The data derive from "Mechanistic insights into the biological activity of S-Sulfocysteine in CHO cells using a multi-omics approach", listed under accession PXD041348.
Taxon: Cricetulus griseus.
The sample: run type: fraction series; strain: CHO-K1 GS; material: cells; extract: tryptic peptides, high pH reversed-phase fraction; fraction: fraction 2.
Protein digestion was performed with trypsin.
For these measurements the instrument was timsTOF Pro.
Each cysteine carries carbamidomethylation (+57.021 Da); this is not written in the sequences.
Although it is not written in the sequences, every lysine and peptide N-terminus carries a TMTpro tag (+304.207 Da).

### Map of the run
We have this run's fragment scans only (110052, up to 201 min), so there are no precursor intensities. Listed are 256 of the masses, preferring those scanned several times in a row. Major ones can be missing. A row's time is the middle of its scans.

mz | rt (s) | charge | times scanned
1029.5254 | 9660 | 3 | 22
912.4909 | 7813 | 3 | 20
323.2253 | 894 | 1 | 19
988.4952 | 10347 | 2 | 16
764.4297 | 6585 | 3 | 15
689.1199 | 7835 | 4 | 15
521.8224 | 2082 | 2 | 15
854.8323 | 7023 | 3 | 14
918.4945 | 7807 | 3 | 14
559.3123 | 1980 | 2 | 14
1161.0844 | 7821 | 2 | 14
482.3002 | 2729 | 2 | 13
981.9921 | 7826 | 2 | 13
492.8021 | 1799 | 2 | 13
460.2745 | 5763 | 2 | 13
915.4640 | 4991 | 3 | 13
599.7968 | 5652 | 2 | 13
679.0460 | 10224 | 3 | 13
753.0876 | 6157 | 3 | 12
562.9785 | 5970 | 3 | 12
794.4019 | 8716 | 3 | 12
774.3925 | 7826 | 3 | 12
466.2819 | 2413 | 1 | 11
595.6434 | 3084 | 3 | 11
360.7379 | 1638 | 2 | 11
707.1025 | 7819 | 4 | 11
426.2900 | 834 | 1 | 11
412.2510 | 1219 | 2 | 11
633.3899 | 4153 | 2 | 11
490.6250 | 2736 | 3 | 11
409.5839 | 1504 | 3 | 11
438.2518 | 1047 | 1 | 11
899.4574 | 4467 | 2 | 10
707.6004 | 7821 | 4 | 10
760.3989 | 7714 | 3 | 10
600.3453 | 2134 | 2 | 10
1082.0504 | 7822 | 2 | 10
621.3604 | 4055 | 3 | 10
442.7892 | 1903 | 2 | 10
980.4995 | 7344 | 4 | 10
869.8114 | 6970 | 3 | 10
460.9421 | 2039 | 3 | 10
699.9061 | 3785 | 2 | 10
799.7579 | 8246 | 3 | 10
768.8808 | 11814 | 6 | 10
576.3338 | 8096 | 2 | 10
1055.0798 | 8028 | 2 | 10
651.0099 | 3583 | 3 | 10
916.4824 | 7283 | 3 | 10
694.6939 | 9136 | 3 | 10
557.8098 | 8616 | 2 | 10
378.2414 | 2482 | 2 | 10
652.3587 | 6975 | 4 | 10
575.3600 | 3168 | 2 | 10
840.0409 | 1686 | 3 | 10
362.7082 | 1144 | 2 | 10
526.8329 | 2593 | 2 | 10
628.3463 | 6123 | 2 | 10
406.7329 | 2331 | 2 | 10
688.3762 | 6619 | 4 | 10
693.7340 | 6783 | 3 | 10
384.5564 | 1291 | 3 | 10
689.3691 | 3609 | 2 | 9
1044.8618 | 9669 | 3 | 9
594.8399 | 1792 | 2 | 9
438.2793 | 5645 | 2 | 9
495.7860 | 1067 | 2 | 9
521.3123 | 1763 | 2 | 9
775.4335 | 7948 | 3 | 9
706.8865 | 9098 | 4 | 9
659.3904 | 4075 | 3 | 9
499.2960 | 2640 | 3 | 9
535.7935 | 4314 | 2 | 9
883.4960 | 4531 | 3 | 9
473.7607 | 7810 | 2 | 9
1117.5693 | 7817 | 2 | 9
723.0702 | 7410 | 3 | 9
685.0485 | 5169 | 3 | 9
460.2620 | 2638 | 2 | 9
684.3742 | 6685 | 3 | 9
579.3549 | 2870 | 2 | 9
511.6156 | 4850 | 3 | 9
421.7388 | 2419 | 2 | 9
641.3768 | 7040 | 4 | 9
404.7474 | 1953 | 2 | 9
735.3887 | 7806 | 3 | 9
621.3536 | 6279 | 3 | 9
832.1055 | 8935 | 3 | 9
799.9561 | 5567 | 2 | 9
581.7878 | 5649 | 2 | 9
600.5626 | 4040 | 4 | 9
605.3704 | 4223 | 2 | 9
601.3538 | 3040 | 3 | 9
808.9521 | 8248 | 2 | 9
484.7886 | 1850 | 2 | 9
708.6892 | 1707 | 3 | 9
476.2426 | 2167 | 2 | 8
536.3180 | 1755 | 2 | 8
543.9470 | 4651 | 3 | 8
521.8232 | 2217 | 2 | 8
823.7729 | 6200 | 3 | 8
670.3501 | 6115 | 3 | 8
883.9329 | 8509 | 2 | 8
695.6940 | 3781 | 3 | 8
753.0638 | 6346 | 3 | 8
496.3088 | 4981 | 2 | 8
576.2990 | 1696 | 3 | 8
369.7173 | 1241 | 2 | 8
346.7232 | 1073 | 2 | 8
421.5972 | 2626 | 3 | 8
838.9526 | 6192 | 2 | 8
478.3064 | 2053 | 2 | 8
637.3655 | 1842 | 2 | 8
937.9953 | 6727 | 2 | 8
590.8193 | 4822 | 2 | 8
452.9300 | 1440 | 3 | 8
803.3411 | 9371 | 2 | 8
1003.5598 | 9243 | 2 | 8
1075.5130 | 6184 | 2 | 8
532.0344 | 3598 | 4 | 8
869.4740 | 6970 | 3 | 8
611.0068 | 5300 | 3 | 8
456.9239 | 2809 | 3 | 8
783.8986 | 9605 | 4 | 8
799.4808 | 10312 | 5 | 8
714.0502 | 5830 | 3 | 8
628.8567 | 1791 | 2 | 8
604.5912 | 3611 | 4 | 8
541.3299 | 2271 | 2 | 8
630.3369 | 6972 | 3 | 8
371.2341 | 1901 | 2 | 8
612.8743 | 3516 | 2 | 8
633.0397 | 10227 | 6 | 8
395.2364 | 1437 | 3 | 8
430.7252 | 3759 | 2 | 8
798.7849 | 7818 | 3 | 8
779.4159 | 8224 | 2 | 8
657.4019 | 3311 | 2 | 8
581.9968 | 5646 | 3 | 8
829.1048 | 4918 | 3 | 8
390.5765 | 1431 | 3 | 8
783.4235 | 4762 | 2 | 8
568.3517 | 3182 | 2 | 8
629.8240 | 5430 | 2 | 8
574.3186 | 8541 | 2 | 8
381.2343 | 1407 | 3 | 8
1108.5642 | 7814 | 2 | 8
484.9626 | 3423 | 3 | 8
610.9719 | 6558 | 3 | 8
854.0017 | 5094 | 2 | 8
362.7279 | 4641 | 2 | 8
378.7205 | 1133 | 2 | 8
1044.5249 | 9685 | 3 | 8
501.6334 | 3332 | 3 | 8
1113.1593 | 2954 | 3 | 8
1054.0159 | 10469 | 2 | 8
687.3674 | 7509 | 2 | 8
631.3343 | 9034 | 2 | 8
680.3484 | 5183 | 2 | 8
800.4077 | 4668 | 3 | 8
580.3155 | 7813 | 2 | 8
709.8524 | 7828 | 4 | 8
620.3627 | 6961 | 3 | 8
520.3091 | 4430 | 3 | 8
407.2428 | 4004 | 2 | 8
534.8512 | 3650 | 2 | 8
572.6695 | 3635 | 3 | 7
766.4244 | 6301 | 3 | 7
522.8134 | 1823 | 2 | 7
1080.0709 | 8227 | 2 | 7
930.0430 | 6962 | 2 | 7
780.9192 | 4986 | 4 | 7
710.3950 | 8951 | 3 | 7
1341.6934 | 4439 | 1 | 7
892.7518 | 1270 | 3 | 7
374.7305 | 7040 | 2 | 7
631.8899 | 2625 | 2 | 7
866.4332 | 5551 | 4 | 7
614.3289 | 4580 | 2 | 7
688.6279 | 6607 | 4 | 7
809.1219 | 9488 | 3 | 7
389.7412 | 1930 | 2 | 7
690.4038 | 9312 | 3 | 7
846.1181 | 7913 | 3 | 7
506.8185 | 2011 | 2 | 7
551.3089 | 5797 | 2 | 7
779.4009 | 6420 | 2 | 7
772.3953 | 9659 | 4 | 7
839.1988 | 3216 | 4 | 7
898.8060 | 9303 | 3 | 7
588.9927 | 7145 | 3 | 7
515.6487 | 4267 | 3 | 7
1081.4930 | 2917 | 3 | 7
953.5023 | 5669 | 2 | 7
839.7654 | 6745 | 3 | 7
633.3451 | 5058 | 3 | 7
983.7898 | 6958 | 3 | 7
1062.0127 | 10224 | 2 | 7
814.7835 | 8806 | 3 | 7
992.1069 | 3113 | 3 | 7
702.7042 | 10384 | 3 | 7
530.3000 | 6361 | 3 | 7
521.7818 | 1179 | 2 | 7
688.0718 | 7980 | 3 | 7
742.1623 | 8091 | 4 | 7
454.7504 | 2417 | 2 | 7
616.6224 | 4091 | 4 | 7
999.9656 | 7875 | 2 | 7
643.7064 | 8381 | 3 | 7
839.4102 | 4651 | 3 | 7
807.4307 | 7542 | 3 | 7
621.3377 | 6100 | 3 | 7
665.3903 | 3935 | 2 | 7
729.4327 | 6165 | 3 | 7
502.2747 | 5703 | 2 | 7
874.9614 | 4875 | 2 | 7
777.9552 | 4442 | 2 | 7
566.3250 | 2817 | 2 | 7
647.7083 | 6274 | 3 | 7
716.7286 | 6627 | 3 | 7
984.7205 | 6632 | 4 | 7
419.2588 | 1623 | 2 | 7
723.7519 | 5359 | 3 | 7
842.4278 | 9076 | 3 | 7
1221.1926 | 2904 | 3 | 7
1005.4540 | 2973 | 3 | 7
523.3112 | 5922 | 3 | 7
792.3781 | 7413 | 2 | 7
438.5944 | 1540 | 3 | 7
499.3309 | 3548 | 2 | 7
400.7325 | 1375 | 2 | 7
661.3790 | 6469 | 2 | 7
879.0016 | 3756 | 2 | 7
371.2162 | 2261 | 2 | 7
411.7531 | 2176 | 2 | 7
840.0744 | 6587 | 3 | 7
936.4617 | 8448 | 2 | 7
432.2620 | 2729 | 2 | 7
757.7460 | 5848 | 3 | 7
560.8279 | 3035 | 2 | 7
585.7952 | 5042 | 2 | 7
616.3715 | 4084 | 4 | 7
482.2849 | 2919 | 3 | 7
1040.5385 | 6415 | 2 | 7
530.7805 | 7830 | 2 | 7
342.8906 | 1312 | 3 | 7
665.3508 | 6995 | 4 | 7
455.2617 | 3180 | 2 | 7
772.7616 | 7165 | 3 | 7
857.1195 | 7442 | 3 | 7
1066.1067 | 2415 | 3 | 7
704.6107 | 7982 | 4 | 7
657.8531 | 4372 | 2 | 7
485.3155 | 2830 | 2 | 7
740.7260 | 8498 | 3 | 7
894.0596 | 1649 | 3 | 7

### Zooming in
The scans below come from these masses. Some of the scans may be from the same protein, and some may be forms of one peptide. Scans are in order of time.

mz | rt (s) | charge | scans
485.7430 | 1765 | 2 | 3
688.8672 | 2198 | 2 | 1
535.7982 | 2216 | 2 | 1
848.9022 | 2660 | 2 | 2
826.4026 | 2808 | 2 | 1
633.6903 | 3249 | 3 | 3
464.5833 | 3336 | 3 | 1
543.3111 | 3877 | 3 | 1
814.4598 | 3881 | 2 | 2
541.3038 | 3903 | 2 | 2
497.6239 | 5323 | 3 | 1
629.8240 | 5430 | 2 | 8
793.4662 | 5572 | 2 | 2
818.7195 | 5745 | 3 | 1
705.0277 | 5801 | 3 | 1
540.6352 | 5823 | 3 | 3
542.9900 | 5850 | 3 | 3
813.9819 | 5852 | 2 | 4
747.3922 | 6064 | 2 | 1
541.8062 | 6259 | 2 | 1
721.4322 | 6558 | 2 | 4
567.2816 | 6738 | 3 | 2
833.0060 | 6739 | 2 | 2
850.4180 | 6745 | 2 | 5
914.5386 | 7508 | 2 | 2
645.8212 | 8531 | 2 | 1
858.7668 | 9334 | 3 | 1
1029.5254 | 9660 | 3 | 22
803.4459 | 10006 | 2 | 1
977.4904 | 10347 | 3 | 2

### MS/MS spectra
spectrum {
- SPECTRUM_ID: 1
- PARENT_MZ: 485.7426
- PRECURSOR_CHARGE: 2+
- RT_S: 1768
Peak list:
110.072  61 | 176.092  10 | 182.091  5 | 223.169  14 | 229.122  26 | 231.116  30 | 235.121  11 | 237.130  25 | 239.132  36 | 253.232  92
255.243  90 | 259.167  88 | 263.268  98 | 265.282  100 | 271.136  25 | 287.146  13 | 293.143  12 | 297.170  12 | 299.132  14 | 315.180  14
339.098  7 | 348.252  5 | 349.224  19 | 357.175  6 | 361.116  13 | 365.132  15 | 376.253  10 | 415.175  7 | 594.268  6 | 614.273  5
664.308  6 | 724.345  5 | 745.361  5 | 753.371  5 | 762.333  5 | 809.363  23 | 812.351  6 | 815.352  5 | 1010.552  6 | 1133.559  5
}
Suggested sequence: unassigned

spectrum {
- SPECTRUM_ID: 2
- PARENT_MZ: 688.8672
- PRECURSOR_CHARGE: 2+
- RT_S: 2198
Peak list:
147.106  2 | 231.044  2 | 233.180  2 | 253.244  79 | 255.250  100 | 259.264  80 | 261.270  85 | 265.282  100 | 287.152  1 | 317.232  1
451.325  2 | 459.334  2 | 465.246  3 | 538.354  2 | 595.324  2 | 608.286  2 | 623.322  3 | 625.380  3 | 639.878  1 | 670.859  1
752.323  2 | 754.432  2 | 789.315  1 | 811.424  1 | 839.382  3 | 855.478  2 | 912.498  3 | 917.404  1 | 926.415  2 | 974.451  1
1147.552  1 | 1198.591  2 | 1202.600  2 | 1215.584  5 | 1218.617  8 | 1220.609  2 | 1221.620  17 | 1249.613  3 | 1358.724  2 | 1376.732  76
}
Suggested sequence: CGTESSK
P(correct): 0.90
Protein: Phosphoglycerate kinase 1 (PGK1, P50310)
Annotation: y1 at 451.325, y2 at 538.354, y3 at 625.380, y4 at 754.432, y5 at 855.478, y6 at 912.498, b1 at 465.246, b3 at 623.322, b5 at 839.382, b6 at 926.415, a3 at 595.324, precursor at 1376.732

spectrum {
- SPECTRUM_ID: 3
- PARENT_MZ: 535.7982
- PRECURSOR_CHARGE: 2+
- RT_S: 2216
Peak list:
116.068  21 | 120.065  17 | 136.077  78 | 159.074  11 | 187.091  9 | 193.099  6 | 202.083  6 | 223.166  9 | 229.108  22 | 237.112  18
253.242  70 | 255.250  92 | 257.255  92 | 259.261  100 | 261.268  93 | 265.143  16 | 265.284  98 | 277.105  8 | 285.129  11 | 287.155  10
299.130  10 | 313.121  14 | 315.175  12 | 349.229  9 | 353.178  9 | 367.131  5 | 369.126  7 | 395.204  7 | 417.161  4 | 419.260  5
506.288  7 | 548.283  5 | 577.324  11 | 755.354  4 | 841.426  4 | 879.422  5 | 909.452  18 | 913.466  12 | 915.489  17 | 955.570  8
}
Suggested sequence: NSAVGYR
P(correct): 0.90
Protein: Leucyl-cystinyl aminopeptidase (H671_2g6297, A0A061IDG6)
Annotation: y3 at 395.204, b1 at 419.260, b2 at 506.288, b3 at 577.324, y5-NH3 at 548.283, imm Y at 136.077

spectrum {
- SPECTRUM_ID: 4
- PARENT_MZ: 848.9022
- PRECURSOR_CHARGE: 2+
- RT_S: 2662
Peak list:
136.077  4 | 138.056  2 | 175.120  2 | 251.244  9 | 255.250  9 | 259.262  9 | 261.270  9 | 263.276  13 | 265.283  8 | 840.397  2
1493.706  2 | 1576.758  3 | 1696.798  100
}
Suggested sequence: unknown

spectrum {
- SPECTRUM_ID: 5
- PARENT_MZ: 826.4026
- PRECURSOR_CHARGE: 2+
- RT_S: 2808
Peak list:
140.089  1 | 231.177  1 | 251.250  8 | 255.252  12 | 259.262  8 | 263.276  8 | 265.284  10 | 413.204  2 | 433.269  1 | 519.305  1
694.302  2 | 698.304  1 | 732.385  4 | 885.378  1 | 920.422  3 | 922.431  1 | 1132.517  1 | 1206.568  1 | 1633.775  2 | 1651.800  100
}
Suggested sequence: QSPDGSCSVPSAR
P(correct): 0.90
Protein: Leucyl-cystinyl aminopeptidase (H671_2g6297, A0A061IDG6)
Annotation: y9 at 920.422, y11 at 1132.517, b1 at 433.269, b4 at 732.385, precursor at 1651.800

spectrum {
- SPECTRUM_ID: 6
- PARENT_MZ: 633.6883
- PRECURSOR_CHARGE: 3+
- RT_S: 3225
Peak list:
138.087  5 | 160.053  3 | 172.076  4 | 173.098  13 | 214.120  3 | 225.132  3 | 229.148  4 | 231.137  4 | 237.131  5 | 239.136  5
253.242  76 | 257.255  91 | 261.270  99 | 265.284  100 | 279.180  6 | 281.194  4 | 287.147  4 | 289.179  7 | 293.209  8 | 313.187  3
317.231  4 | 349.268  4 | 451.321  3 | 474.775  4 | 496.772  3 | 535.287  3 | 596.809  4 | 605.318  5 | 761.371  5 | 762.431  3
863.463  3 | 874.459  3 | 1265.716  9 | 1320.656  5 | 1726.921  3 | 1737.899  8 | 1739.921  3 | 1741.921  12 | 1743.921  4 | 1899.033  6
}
Suggested sequence: DRDSLTAEQQK
P(correct): 0.90
Protein: Lysophospholipid acyltransferase 5 (I79_001429, G3GUQ8)
Annotation: y1 at 451.321, b6^2 at 496.772, b8^2 at 596.809, b9 at 1320.656, b4-NH3 at 761.371, b5-NH3 at 874.459, precursor at 1899.033

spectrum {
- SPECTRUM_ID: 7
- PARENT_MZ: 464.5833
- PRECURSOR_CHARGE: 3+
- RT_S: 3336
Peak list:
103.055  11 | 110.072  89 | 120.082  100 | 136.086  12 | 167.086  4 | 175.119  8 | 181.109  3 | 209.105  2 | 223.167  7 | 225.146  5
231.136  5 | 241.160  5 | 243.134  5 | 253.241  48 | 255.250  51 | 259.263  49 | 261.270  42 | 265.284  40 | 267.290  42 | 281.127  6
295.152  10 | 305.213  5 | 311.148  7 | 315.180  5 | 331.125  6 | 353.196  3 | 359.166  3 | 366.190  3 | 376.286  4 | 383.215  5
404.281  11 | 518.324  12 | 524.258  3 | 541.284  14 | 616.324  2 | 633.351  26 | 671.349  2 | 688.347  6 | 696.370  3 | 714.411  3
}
Suggested sequence: VNDAFGTAHR
P(correct): 0.99
Protein: Phosphoglycerate kinase 1 (PGK1, P50310)
Annotation: y1 at 175.119, y3 at 383.215, y5 at 541.284, y6 at 688.347, b1 at 404.281, b2 at 518.324, b3 at 633.351, y2-NH3 at 295.152, y3-NH3 at 366.190, y5-NH3 at 524.258, b3-NH3 at 616.324, a1 at 376.286, precursor^2 at 696.370, internal AH-CO at 181.109, internal AH at 209.105, imm H at 110.072, imm F at 120.082, intact tag at 305.213

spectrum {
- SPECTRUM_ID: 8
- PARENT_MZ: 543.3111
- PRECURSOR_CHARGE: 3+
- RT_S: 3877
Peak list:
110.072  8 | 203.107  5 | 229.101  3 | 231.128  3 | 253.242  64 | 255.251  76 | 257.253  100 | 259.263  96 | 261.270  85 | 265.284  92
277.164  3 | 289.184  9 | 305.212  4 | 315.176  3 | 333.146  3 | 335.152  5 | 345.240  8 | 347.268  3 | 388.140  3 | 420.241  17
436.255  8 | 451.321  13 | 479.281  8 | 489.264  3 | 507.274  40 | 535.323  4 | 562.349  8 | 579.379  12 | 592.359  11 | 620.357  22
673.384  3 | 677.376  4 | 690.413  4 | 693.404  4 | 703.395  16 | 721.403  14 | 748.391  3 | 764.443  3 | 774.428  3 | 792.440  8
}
Suggested sequence: DSLTAEQQK
P(correct): 0.99
Protein: Lysophospholipid acyltransferase 5 (I79_001429, G3GUQ8)
Annotation: y1 at 451.321, y2 at 579.379, b1 at 420.241, b2 at 507.274, b3 at 620.357, b4 at 721.403, b5 at 792.440, y2-NH3 at 562.349, y3-NH3 at 690.413, b2-H2O at 489.264, b4-H2O at 703.395, b5-H2O at 774.428, a2 at 479.281, a3 at 592.359, a5 at 764.443, intact tag at 305.212

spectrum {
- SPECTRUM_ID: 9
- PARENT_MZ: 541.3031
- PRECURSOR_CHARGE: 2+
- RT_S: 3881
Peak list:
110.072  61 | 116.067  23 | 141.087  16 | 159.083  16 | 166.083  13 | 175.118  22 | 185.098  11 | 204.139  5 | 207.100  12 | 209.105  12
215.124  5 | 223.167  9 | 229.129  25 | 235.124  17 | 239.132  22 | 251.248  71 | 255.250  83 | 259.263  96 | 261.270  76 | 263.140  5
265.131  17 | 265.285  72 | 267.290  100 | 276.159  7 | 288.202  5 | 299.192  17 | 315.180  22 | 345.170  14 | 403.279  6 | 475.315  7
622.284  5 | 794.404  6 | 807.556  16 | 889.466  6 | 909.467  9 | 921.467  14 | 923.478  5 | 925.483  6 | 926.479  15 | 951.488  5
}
Suggested sequence: unknown

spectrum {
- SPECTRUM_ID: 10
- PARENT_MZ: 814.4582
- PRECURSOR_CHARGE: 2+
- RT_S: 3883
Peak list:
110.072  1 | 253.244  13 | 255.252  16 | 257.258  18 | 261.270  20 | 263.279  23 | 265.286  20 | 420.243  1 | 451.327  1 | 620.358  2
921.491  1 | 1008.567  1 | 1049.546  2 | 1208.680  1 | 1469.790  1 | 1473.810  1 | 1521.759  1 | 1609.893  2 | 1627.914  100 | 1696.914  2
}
The same neutral mass as scan 8, in a different charge state and at about the same time. Recurring here: scan 8's b1, b3 and y1.
Suggested sequence: DSLTAEQQK
P(correct): 0.90
Protein: Lysophospholipid acyltransferase 5 (I79_001429, G3GUQ8)
Annotation: y1 at 451.327, y6 at 1008.567, y8 at 1208.680, b1 at 420.243, b3 at 620.358, b6 at 921.491, b7 at 1049.546, precursor at 1627.914

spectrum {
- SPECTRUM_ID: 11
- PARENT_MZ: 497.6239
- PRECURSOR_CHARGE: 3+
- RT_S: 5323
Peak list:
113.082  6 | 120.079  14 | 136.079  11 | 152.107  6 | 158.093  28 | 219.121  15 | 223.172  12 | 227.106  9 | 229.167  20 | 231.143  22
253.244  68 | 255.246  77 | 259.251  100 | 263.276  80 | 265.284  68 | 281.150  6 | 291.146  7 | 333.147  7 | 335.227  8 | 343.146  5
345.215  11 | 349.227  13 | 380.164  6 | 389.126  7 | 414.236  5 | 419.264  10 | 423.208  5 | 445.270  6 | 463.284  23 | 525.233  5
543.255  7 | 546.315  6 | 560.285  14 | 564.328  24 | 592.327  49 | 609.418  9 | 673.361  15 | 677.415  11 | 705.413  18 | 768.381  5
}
Suggested sequence: GTELLLQQER
P(correct): 0.99
Protein: Leucyl-cystinyl aminopeptidase (H671_2g6297, A0A061IDG6)
Annotation: y4 at 560.285, y5 at 673.361, b2 at 463.284, b3 at 592.327, b4 at 705.413, y1-NH3 at 158.093, y4-NH3 at 543.255, b2-H2O at 445.270, a3 at 564.328, a4 at 677.415

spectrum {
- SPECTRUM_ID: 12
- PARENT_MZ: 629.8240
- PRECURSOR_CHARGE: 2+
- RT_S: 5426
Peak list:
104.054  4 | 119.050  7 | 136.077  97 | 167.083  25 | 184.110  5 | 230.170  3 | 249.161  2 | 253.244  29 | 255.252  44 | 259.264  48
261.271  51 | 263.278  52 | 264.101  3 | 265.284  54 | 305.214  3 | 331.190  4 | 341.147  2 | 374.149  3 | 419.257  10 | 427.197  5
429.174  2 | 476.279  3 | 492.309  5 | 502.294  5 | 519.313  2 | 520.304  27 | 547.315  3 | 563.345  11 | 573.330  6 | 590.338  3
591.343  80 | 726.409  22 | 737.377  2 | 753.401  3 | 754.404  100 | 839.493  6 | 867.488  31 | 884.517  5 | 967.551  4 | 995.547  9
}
Suggested sequence: unknown

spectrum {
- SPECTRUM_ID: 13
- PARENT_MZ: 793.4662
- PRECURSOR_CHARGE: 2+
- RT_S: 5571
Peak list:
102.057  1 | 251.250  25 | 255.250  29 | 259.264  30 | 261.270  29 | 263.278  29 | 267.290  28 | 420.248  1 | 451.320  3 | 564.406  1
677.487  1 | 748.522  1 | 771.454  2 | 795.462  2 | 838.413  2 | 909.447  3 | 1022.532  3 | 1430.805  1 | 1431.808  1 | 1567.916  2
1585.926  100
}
Suggested sequence: DTSTEALLK
P(correct): 0.90
Protein: MAU2 chromatid cohesion factor homolog (H671_1g1165, A0A061IQY6)
Annotation: y1 at 451.320, y2 at 564.406, y3 at 677.487, y4 at 748.522, b5 at 838.413, b6 at 909.447, b7 at 1022.532, precursor at 1585.926

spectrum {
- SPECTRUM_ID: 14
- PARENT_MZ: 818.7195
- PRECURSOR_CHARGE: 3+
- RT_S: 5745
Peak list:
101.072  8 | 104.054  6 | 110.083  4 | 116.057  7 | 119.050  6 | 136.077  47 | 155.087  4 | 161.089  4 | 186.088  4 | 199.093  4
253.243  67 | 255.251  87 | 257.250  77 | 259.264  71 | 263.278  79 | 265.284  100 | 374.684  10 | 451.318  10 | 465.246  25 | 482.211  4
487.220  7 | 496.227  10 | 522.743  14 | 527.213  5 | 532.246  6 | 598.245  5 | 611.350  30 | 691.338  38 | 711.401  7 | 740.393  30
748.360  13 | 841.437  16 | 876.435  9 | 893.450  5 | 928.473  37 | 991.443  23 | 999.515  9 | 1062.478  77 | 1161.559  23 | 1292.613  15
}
Suggested sequence: CPEGAGDAVMYASTECK
P(correct): 0.99
Protein: Kelch-like ECH-associated protein 1 (Keap1, G3H6C2)
Annotation: y1 at 451.318, y2 at 611.350, y3 at 740.393, y4 at 841.437, y5 at 928.473, y6 at 999.515, b1 at 465.246, b3 at 691.338, b4 at 748.360, b6 at 876.435, b7 at 991.443, b8 at 1062.478, b9 at 1161.559, b10 at 1292.613, internal GAG at 186.088, internal PEGAGD at 527.213, imm M at 104.054, imm Y at 136.077

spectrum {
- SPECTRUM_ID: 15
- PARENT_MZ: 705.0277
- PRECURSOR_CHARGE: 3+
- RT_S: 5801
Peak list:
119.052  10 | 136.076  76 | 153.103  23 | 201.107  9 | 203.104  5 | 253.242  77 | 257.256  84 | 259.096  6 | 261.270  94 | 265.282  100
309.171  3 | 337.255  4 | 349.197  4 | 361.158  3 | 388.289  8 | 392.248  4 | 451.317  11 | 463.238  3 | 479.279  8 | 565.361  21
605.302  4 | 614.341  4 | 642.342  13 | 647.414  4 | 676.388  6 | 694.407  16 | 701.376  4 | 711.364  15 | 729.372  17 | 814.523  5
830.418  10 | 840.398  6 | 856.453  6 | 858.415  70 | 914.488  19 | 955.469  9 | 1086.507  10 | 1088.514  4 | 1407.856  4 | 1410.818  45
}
Suggested sequence: SSYSEPMIGYENK
P(correct): 0.99
Protein: Galectin-3-binding protein (Lgals3bp, G3H3E4)
Annotation: y1 at 451.317, y2 at 565.361, y3 at 694.407, y5 at 914.488, b1 at 392.248, b2 at 479.279, b3 at 642.342, b4 at 729.372, b5 at 858.415, b6 at 955.469, b7 at 1086.507, y3-H2O at 676.388, b4-H2O at 711.364, b5-H2O at 840.398, a3 at 614.341, a4 at 701.376, a5 at 830.418, imm Y at 136.076

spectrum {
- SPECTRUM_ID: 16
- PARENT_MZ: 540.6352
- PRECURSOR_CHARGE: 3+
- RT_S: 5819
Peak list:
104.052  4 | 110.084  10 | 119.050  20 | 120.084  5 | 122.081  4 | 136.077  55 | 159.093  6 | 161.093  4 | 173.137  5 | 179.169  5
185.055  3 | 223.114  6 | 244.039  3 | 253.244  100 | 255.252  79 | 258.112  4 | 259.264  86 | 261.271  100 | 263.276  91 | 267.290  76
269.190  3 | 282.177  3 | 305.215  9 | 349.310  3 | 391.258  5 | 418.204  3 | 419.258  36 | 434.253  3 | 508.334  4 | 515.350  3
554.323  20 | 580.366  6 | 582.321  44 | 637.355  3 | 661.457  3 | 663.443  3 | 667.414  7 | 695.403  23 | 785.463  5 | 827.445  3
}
Suggested sequence: NYIVMDEK
P(correct): 0.90
Protein: Unconventional myosin-XVIIIa (Myo18a, A0A9J7H4R5)
Annotation: y2 at 580.366, b1 at 419.258, b2 at 582.321, b3 at 695.403, y2-NH3^2 at 282.177, a1 at 391.258, a2 at 554.323, a3 at 667.414, imm M at 104.052, imm Y at 136.077, intact tag at 305.215

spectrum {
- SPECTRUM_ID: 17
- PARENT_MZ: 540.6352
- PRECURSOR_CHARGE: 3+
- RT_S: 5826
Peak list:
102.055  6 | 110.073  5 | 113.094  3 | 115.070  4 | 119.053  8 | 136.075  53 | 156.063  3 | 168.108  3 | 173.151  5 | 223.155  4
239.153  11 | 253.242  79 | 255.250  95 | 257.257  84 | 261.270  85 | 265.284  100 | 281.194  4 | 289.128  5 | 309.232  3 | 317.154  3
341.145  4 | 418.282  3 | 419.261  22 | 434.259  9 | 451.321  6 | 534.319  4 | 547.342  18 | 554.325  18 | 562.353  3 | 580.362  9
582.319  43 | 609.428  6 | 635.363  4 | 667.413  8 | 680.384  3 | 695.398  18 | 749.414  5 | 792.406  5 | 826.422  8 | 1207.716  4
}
Same precursor as scan 16 and at about the same time. The peaks in common include that scan's b1, b2, b3 and y2.
Suggested sequence: NYIVMDEK
P(correct): 0.99
Protein: Unconventional myosin-XVIIIa (Myo18a, A0A9J7H4R5)
Annotation: y1 at 451.321, y2 at 580.362, y4 at 826.422, b1 at 419.261, b2 at 582.319, b3 at 695.398, y2-H2O at 562.353, a2 at 554.325, a3 at 667.413, imm E at 102.055, imm Y at 136.075

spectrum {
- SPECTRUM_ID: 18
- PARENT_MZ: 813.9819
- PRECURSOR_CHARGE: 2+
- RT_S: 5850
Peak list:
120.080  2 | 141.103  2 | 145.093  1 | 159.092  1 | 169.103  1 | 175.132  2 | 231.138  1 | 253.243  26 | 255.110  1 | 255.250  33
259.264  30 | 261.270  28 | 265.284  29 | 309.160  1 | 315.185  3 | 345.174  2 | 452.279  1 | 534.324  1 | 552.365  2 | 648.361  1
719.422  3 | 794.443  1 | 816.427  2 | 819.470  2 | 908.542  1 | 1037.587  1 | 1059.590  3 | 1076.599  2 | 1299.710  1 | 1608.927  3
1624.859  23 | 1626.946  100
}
Suggested sequence: LTAELQDTK
P(correct): 0.90
Protein: Unconventional myosin-XVIIIa (Myo18a, A0A9J7H4R5)
Annotation: y2 at 552.365, y5 at 908.542, y6 at 1037.587, b4 at 719.422, precursor at 1626.946

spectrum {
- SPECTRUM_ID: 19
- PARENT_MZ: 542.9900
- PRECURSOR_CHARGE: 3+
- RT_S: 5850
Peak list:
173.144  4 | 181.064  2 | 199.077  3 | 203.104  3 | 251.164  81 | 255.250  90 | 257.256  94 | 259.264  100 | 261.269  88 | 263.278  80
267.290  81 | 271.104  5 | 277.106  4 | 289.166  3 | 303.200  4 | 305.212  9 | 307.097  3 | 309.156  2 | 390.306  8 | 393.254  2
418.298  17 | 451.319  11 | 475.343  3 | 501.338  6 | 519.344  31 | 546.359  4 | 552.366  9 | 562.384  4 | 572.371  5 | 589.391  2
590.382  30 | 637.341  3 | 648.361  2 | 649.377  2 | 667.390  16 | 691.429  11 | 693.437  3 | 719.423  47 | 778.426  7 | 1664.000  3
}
Suggested sequence: LTAELQDTK
P(correct): 0.99
Protein: Unconventional myosin-XVIIIa (Myo18a, A0A9J7H4R5)
Annotation: y1 at 451.319, y2 at 552.366, y3 at 667.390, b1 at 418.298, b2 at 519.344, b3 at 590.382, b4 at 719.423, y3-H2O at 649.377, y4-NH3 at 778.426, b2-H2O at 501.338, b3-H2O at 572.371, a1 at 390.306, a3 at 562.384, a4 at 691.429, intact tag at 305.212

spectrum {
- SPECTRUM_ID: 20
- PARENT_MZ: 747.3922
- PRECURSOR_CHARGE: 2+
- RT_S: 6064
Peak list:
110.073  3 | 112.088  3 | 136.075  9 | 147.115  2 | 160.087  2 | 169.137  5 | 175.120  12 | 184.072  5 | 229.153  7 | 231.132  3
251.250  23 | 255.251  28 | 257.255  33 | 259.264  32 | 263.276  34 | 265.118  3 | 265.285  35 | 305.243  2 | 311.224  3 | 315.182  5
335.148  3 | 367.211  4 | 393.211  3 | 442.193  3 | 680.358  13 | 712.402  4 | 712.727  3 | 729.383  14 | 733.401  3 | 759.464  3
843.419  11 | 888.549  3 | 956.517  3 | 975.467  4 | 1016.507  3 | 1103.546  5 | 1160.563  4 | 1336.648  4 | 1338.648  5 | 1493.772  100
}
Suggested sequence: VDVDCMPVVR
P(correct): 0.90
Protein: Galectin-3-binding protein (Lgals3bp, G3H3E4)
Annotation: y1 at 175.120, y8 at 975.467, b4 at 733.401, precursor at 1493.772, imm R-NH3 at 112.088

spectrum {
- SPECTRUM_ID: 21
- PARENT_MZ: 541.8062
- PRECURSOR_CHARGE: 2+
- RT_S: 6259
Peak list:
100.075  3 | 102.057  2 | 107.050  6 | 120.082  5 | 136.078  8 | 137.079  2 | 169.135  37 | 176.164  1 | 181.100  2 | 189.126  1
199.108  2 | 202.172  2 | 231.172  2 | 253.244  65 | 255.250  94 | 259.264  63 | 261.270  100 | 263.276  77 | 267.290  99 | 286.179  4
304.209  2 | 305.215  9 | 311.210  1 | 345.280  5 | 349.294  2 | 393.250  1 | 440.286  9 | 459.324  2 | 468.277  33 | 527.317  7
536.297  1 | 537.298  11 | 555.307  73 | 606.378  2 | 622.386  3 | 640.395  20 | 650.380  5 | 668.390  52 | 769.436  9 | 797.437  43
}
Suggested sequence: YSLEPVA
P(correct): 0.95
Protein: Phosphoglycerate kinase 1 (PGK1, P50310)
Annotation: y2 at 189.126, y3 at 286.179, b1 at 468.277, b2 at 555.307, b3 at 668.390, b4 at 797.437, b2-H2O at 537.298, b3-H2O at 650.380, a1 at 440.286, a2 at 527.317, a3 at 640.395, a4 at 769.436, imm Y at 136.078, intact tag at 305.215

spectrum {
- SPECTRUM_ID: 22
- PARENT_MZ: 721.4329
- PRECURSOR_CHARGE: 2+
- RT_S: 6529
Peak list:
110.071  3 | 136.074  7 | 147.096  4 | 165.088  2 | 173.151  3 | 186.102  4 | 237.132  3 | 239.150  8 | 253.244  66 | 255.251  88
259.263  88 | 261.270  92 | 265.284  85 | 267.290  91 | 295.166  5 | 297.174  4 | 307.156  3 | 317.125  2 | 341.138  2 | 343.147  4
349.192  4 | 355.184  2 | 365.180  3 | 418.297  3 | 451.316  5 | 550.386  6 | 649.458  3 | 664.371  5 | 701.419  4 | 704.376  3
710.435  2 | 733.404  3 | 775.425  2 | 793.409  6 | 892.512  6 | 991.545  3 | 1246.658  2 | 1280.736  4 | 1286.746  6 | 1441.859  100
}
Suggested sequence: LMDEVVK
P(correct): 0.65
Protein: Phosphoglycerate kinase 1 (PGK1, P50310), if the peptide is right
Annotation: y1 at 451.316, y2 at 550.386, y3 at 649.458, b1 at 418.297, b3 at 664.371, b4 at 793.409, b6 at 991.545, precursor at 1441.859

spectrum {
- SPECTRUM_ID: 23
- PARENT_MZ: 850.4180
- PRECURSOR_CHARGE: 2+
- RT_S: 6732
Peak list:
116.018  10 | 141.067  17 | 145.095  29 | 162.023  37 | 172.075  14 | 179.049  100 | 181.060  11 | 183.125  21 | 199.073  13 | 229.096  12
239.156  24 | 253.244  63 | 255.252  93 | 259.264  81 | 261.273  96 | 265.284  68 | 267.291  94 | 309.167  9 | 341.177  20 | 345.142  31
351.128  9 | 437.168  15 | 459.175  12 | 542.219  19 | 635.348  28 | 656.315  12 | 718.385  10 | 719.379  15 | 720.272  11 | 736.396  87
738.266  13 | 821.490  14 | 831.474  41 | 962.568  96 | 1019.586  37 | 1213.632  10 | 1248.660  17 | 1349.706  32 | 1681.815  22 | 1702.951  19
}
Suggested sequence: GCITIIGGGDTATC
P(correct): 0.99
Protein: Phosphoglycerate kinase 1 (PGK1, P50310)
Annotation: y1 at 179.049, y3 at 351.128, y8 at 738.266, b3 at 635.348, b4 at 736.396, b6 at 962.568, b7 at 1019.586, b10 at 1248.660, b11 at 1349.706, y8-H2O at 720.272, b4-H2O at 718.385, b5-H2O at 831.474, internal GDTA at 345.142

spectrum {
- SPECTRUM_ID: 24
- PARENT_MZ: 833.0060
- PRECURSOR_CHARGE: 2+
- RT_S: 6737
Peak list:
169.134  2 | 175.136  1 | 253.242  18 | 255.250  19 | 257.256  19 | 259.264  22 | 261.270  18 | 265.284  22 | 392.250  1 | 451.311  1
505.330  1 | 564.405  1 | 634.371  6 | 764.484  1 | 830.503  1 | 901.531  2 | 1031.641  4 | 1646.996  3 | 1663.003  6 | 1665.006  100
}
Suggested sequence: SLEPVAAELK
P(correct): 0.90
Protein: Phosphoglycerate kinase 1 (PGK1, P50310)
Annotation: y2 at 564.405, y4 at 764.484, y7 at 1031.641, b1 at 392.250, b2 at 505.330, b3 at 634.371, b5 at 830.503, b6 at 901.531, precursor at 1665.006

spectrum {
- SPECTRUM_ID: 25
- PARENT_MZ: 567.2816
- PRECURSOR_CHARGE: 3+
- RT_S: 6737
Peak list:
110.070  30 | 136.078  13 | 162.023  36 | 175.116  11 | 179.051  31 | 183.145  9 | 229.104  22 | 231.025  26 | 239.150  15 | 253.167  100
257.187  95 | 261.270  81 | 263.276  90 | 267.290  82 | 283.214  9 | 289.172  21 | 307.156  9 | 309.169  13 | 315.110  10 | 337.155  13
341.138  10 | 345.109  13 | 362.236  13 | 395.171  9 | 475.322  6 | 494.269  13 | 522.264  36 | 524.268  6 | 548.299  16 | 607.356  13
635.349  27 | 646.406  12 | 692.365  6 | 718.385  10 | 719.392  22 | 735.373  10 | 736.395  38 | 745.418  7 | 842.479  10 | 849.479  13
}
Suggested sequence: GCITIIGGGDTATC
P(correct): 0.90
Protein: Phosphoglycerate kinase 1 (PGK1, P50310)
Annotation: b1 at 362.236, b2 at 522.264, b3 at 635.349, b4 at 736.395, b5 at 849.479, b4-H2O at 718.385, a2 at 494.269, a3 at 607.356

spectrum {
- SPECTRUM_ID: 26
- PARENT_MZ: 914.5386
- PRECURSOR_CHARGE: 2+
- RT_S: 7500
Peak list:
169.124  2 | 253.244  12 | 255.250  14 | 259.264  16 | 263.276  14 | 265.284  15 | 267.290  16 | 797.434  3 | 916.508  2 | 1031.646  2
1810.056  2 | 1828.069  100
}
Suggested sequence: YSLEPVAAELK
P(correct): 0.60
Protein: Phosphoglycerate kinase 1 (PGK1, P50310), if the peptide is right
Annotation: y7 at 1031.646, b4 at 797.434, precursor at 1828.069

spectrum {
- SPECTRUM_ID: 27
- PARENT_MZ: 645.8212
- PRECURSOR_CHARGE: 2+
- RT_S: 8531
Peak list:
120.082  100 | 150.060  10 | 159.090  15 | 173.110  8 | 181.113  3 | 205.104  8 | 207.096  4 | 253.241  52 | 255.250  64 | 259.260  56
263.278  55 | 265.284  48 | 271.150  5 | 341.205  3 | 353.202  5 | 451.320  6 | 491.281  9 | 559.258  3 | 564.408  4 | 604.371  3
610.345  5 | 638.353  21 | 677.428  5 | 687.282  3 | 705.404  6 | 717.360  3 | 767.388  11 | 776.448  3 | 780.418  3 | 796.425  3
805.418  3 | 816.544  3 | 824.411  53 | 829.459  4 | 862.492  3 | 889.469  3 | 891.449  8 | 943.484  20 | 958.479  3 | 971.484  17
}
Suggested sequence: no confident match

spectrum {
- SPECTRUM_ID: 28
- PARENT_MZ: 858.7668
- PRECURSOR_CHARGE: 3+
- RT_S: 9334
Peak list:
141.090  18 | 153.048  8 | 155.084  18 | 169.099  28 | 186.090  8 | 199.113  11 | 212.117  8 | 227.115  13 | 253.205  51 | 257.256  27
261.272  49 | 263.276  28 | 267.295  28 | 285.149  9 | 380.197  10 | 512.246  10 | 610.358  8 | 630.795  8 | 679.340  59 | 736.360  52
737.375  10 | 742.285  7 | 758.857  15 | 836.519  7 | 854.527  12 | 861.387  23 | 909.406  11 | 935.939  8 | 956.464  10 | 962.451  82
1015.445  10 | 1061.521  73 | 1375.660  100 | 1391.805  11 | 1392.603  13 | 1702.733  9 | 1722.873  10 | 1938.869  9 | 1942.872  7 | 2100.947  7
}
Suggested sequence: DCVGPEVENACANPAAGTVILL
P(correct): 0.90
Protein: Phosphoglycerate kinase 1 (PGK1, P50310)
Annotation: y9 at 854.527, b3 at 679.340, b4 at 736.360, b6 at 962.451, b7 at 1061.521, b10 at 1375.660, y9-H2O at 836.519, b13-H2O at 1702.733, b16-NH3 at 1942.872, b18-NH3 at 2100.947

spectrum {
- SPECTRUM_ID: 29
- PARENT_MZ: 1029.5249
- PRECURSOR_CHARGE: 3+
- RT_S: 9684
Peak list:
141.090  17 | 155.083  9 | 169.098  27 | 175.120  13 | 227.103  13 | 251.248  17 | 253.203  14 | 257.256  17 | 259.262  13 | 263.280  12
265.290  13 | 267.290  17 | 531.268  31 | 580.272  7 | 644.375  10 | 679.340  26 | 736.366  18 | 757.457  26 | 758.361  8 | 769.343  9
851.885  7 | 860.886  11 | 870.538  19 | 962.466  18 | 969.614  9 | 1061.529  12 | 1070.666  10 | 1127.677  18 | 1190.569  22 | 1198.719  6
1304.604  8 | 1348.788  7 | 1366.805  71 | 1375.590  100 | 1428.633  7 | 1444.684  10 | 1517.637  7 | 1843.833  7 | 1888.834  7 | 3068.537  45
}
Compared with scan 28, this peptide measures about 512.27 Da heavier. The peaks in common include scan 28's b3, b4, b6 and b7. Moved by the same mass: that scan's y9 to 1366.805 (y13 here).
Suggested sequence: DCVGPEVENACANPAAGTVILLENLR
P(correct): 0.99
Protein: Phosphoglycerate kinase 1 (PGK1, P50310)
Annotation: y1 at 175.120, y5 at 644.375, y6 at 757.457, y7 at 870.538, y8 at 969.614, y9 at 1070.666, y10 at 1127.677, y11 at 1198.719, y13 at 1366.805, b2 at 580.272, b3 at 679.340, b4 at 736.366, b6 at 962.466, b7 at 1061.529, b8 at 1190.569, b9 at 1304.604, b15 at 1888.834, y13-H2O at 1348.788, internal GP at 155.083, internal PA at 169.098, internal PE at 227.103

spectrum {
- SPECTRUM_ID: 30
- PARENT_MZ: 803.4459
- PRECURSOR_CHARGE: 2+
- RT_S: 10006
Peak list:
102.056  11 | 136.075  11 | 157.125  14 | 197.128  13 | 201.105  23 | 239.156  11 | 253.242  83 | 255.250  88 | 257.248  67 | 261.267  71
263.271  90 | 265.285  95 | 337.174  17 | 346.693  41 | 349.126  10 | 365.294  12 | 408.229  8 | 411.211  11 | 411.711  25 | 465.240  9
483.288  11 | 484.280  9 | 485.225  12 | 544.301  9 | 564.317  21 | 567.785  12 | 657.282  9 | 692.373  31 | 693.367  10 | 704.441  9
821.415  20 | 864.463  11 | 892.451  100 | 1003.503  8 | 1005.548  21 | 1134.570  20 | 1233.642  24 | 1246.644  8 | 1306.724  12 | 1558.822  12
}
Suggested sequence: CVQEALEVIQL
P(correct): 0.99
Protein: Leucyl-cystinyl aminopeptidase (H671_2g6297, A0A061IDG6)
Annotation: b1 at 465.240, b2 at 564.317, b3 at 692.373, b4 at 821.415, b5 at 892.451, b6 at 1005.548, b7 at 1134.570, b8 at 1233.642, imm E at 102.056

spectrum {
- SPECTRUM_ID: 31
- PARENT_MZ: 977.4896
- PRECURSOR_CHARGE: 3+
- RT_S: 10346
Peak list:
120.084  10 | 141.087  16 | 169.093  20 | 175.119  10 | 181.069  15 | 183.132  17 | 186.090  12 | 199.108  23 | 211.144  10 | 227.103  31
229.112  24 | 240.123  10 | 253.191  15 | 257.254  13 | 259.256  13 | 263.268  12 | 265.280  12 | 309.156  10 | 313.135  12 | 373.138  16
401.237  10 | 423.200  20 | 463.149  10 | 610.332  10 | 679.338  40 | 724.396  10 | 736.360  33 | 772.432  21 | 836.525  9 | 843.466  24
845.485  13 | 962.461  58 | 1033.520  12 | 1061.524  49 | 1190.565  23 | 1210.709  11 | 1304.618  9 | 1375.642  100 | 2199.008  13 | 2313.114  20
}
Relative to scan 29, this peptide measures about 156.11 Da lighter. Shared peaks include that scan's b3, b4, b6, b7, b8 and b9. Shifted by that mass: scan 29's y13 to 1210.709 (y12 here).
Suggested sequence: DCVGPEVENACANPAAGTVILLENL
P(correct): 0.90
Protein: Phosphoglycerate kinase 1 (PGK1, P50310)
Annotation: y12 at 1210.709, b3 at 679.338, b4 at 736.360, b6 at 962.461, b7 at 1061.524, b8 at 1190.565, b9 at 1304.618, b10 at 1375.642, b19-H2O at 2199.008, internal PE-CO at 199.108, internal PE at 227.103

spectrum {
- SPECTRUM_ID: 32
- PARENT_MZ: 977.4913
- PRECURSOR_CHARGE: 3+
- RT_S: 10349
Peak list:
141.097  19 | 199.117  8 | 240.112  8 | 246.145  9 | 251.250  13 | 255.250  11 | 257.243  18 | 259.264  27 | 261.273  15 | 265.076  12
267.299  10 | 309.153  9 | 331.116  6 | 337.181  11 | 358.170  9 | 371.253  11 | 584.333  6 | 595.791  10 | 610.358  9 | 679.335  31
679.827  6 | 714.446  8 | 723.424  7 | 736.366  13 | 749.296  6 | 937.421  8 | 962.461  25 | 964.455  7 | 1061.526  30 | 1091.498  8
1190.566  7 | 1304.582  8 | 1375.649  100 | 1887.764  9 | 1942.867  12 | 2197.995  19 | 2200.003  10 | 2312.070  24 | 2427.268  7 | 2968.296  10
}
The same precursor as scan 31 and at about the same time. The peaks in common include that scan's b3, b4, b6, b7, b8 and b10.
Suggested sequence: DCVGPEVENACANPAAGTVILLENL
P(correct): 0.90
Protein: Phosphoglycerate kinase 1 (PGK1, P50310)
Annotation: y2 at 246.145, y6 at 714.446, b3 at 679.335, b4 at 736.366, b6 at 962.461, b7 at 1061.526, b8 at 1190.566, b10 at 1375.649, y5-NH3 at 584.333, b16-NH3 at 1942.867, b19-NH3 at 2200.003, b20-H2O at 2312.070

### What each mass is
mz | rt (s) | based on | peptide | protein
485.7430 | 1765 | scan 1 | unassigned | -
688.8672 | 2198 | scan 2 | CGTESSK | PGK1
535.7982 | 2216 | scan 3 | NSAVGYR | Leucyl-cystinyl aminopeptidase (A0A061IDG6)
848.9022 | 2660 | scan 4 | unassigned | -
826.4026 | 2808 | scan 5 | QSPDGSCSVPSAR | Leucyl-cystinyl aminopeptidase (A0A061IDG6)
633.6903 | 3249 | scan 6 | DRDSLTAEQQK | Lysophospholipid acyltransferase 5 (G3GUQ8)
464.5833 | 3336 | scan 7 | VNDAFGTAHR | PGK1
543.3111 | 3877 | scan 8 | DSLTAEQQK | Lysophospholipid acyltransferase 5 (G3GUQ8)
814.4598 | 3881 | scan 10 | DSLTAEQQK | Lysophospholipid acyltransferase 5 (G3GUQ8)
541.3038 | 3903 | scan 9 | unassigned | -
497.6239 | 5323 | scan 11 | GTELLLQQER | Leucyl-cystinyl aminopeptidase (A0A061IDG6)
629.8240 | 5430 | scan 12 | unassigned | -
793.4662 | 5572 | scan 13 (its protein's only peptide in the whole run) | DTSTEALLK | MAU2 chromatid cohesion factor homolog (A0A061IQY6) (rests on one peptide)
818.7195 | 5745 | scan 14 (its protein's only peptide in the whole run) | CPEGAGDAVMYASTECK | Keap1 (rests on one peptide)
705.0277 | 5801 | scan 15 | SSYSEPMIGYENK | Lgals3bp
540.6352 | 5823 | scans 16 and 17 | NYIVMDEK | Myo18a
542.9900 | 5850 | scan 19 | LTAELQDTK | Myo18a
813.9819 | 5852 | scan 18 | LTAELQDTK | Myo18a
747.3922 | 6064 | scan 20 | VDVDCMPVVR | Lgals3bp
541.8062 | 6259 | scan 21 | YSLEPVA | PGK1
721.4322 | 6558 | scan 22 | LMDEVVK (uncertain) | PGK1, if the peptide is right
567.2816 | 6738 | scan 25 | GCITIIGGGDTATC | PGK1
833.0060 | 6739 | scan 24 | SLEPVAAELK | PGK1
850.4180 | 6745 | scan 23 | GCITIIGGGDTATC | PGK1
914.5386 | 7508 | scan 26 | YSLEPVAAELK (uncertain) | PGK1, if the peptide is right
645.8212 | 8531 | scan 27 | unassigned | -
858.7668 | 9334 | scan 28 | DCVGPEVENACANPAAGTVILL | PGK1
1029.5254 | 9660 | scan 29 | DCVGPEVENACANPAAGTVILLENLR | PGK1
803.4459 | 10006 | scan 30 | CVQEALEVIQL | Leucyl-cystinyl aminopeptidase (A0A061IDG6)
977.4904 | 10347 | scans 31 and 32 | DCVGPEVENACANPAAGTVILLENL | PGK1

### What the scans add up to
- Scans 2, 7, 21, 23, 24, 25, 28, 29, 31 and 32: 8 peptides of Phosphoglycerate kinase 1 (PGK1, P50310). These scans cover residues 76-86, 98-123, 162-171, 316-322 and 366-379 of its 417 residues. Scans 22 and 26 may belong here too.
- Scans 3, 5, 11 and 30: 4 peptides of Leucyl-cystinyl aminopeptidase (H671_2g6297, A0A061IDG6). These scans cover residues 124-143, 659-668 and 1033-1043 of its 1059 residues.
- Scans 6, 8 and 10: 2 peptides of Lysophospholipid acyltransferase 5 (I79_001429, G3GUQ8). These scans cover residues 106-116 of its 500 residues.
- Scans 15 and 20: 2 peptides of Galectin-3-binding protein (Lgals3bp, G3H3E4). These scans cover residues 197-206 and 498-510 of its 574 residues.
- Scans 16, 17, 18 and 19: 2 peptides of Unconventional myosin-XVIIIa (Myo18a, A0A9J7H4R5). These scans cover residues 1187-1194 and 1483-1491 of its 2488 residues.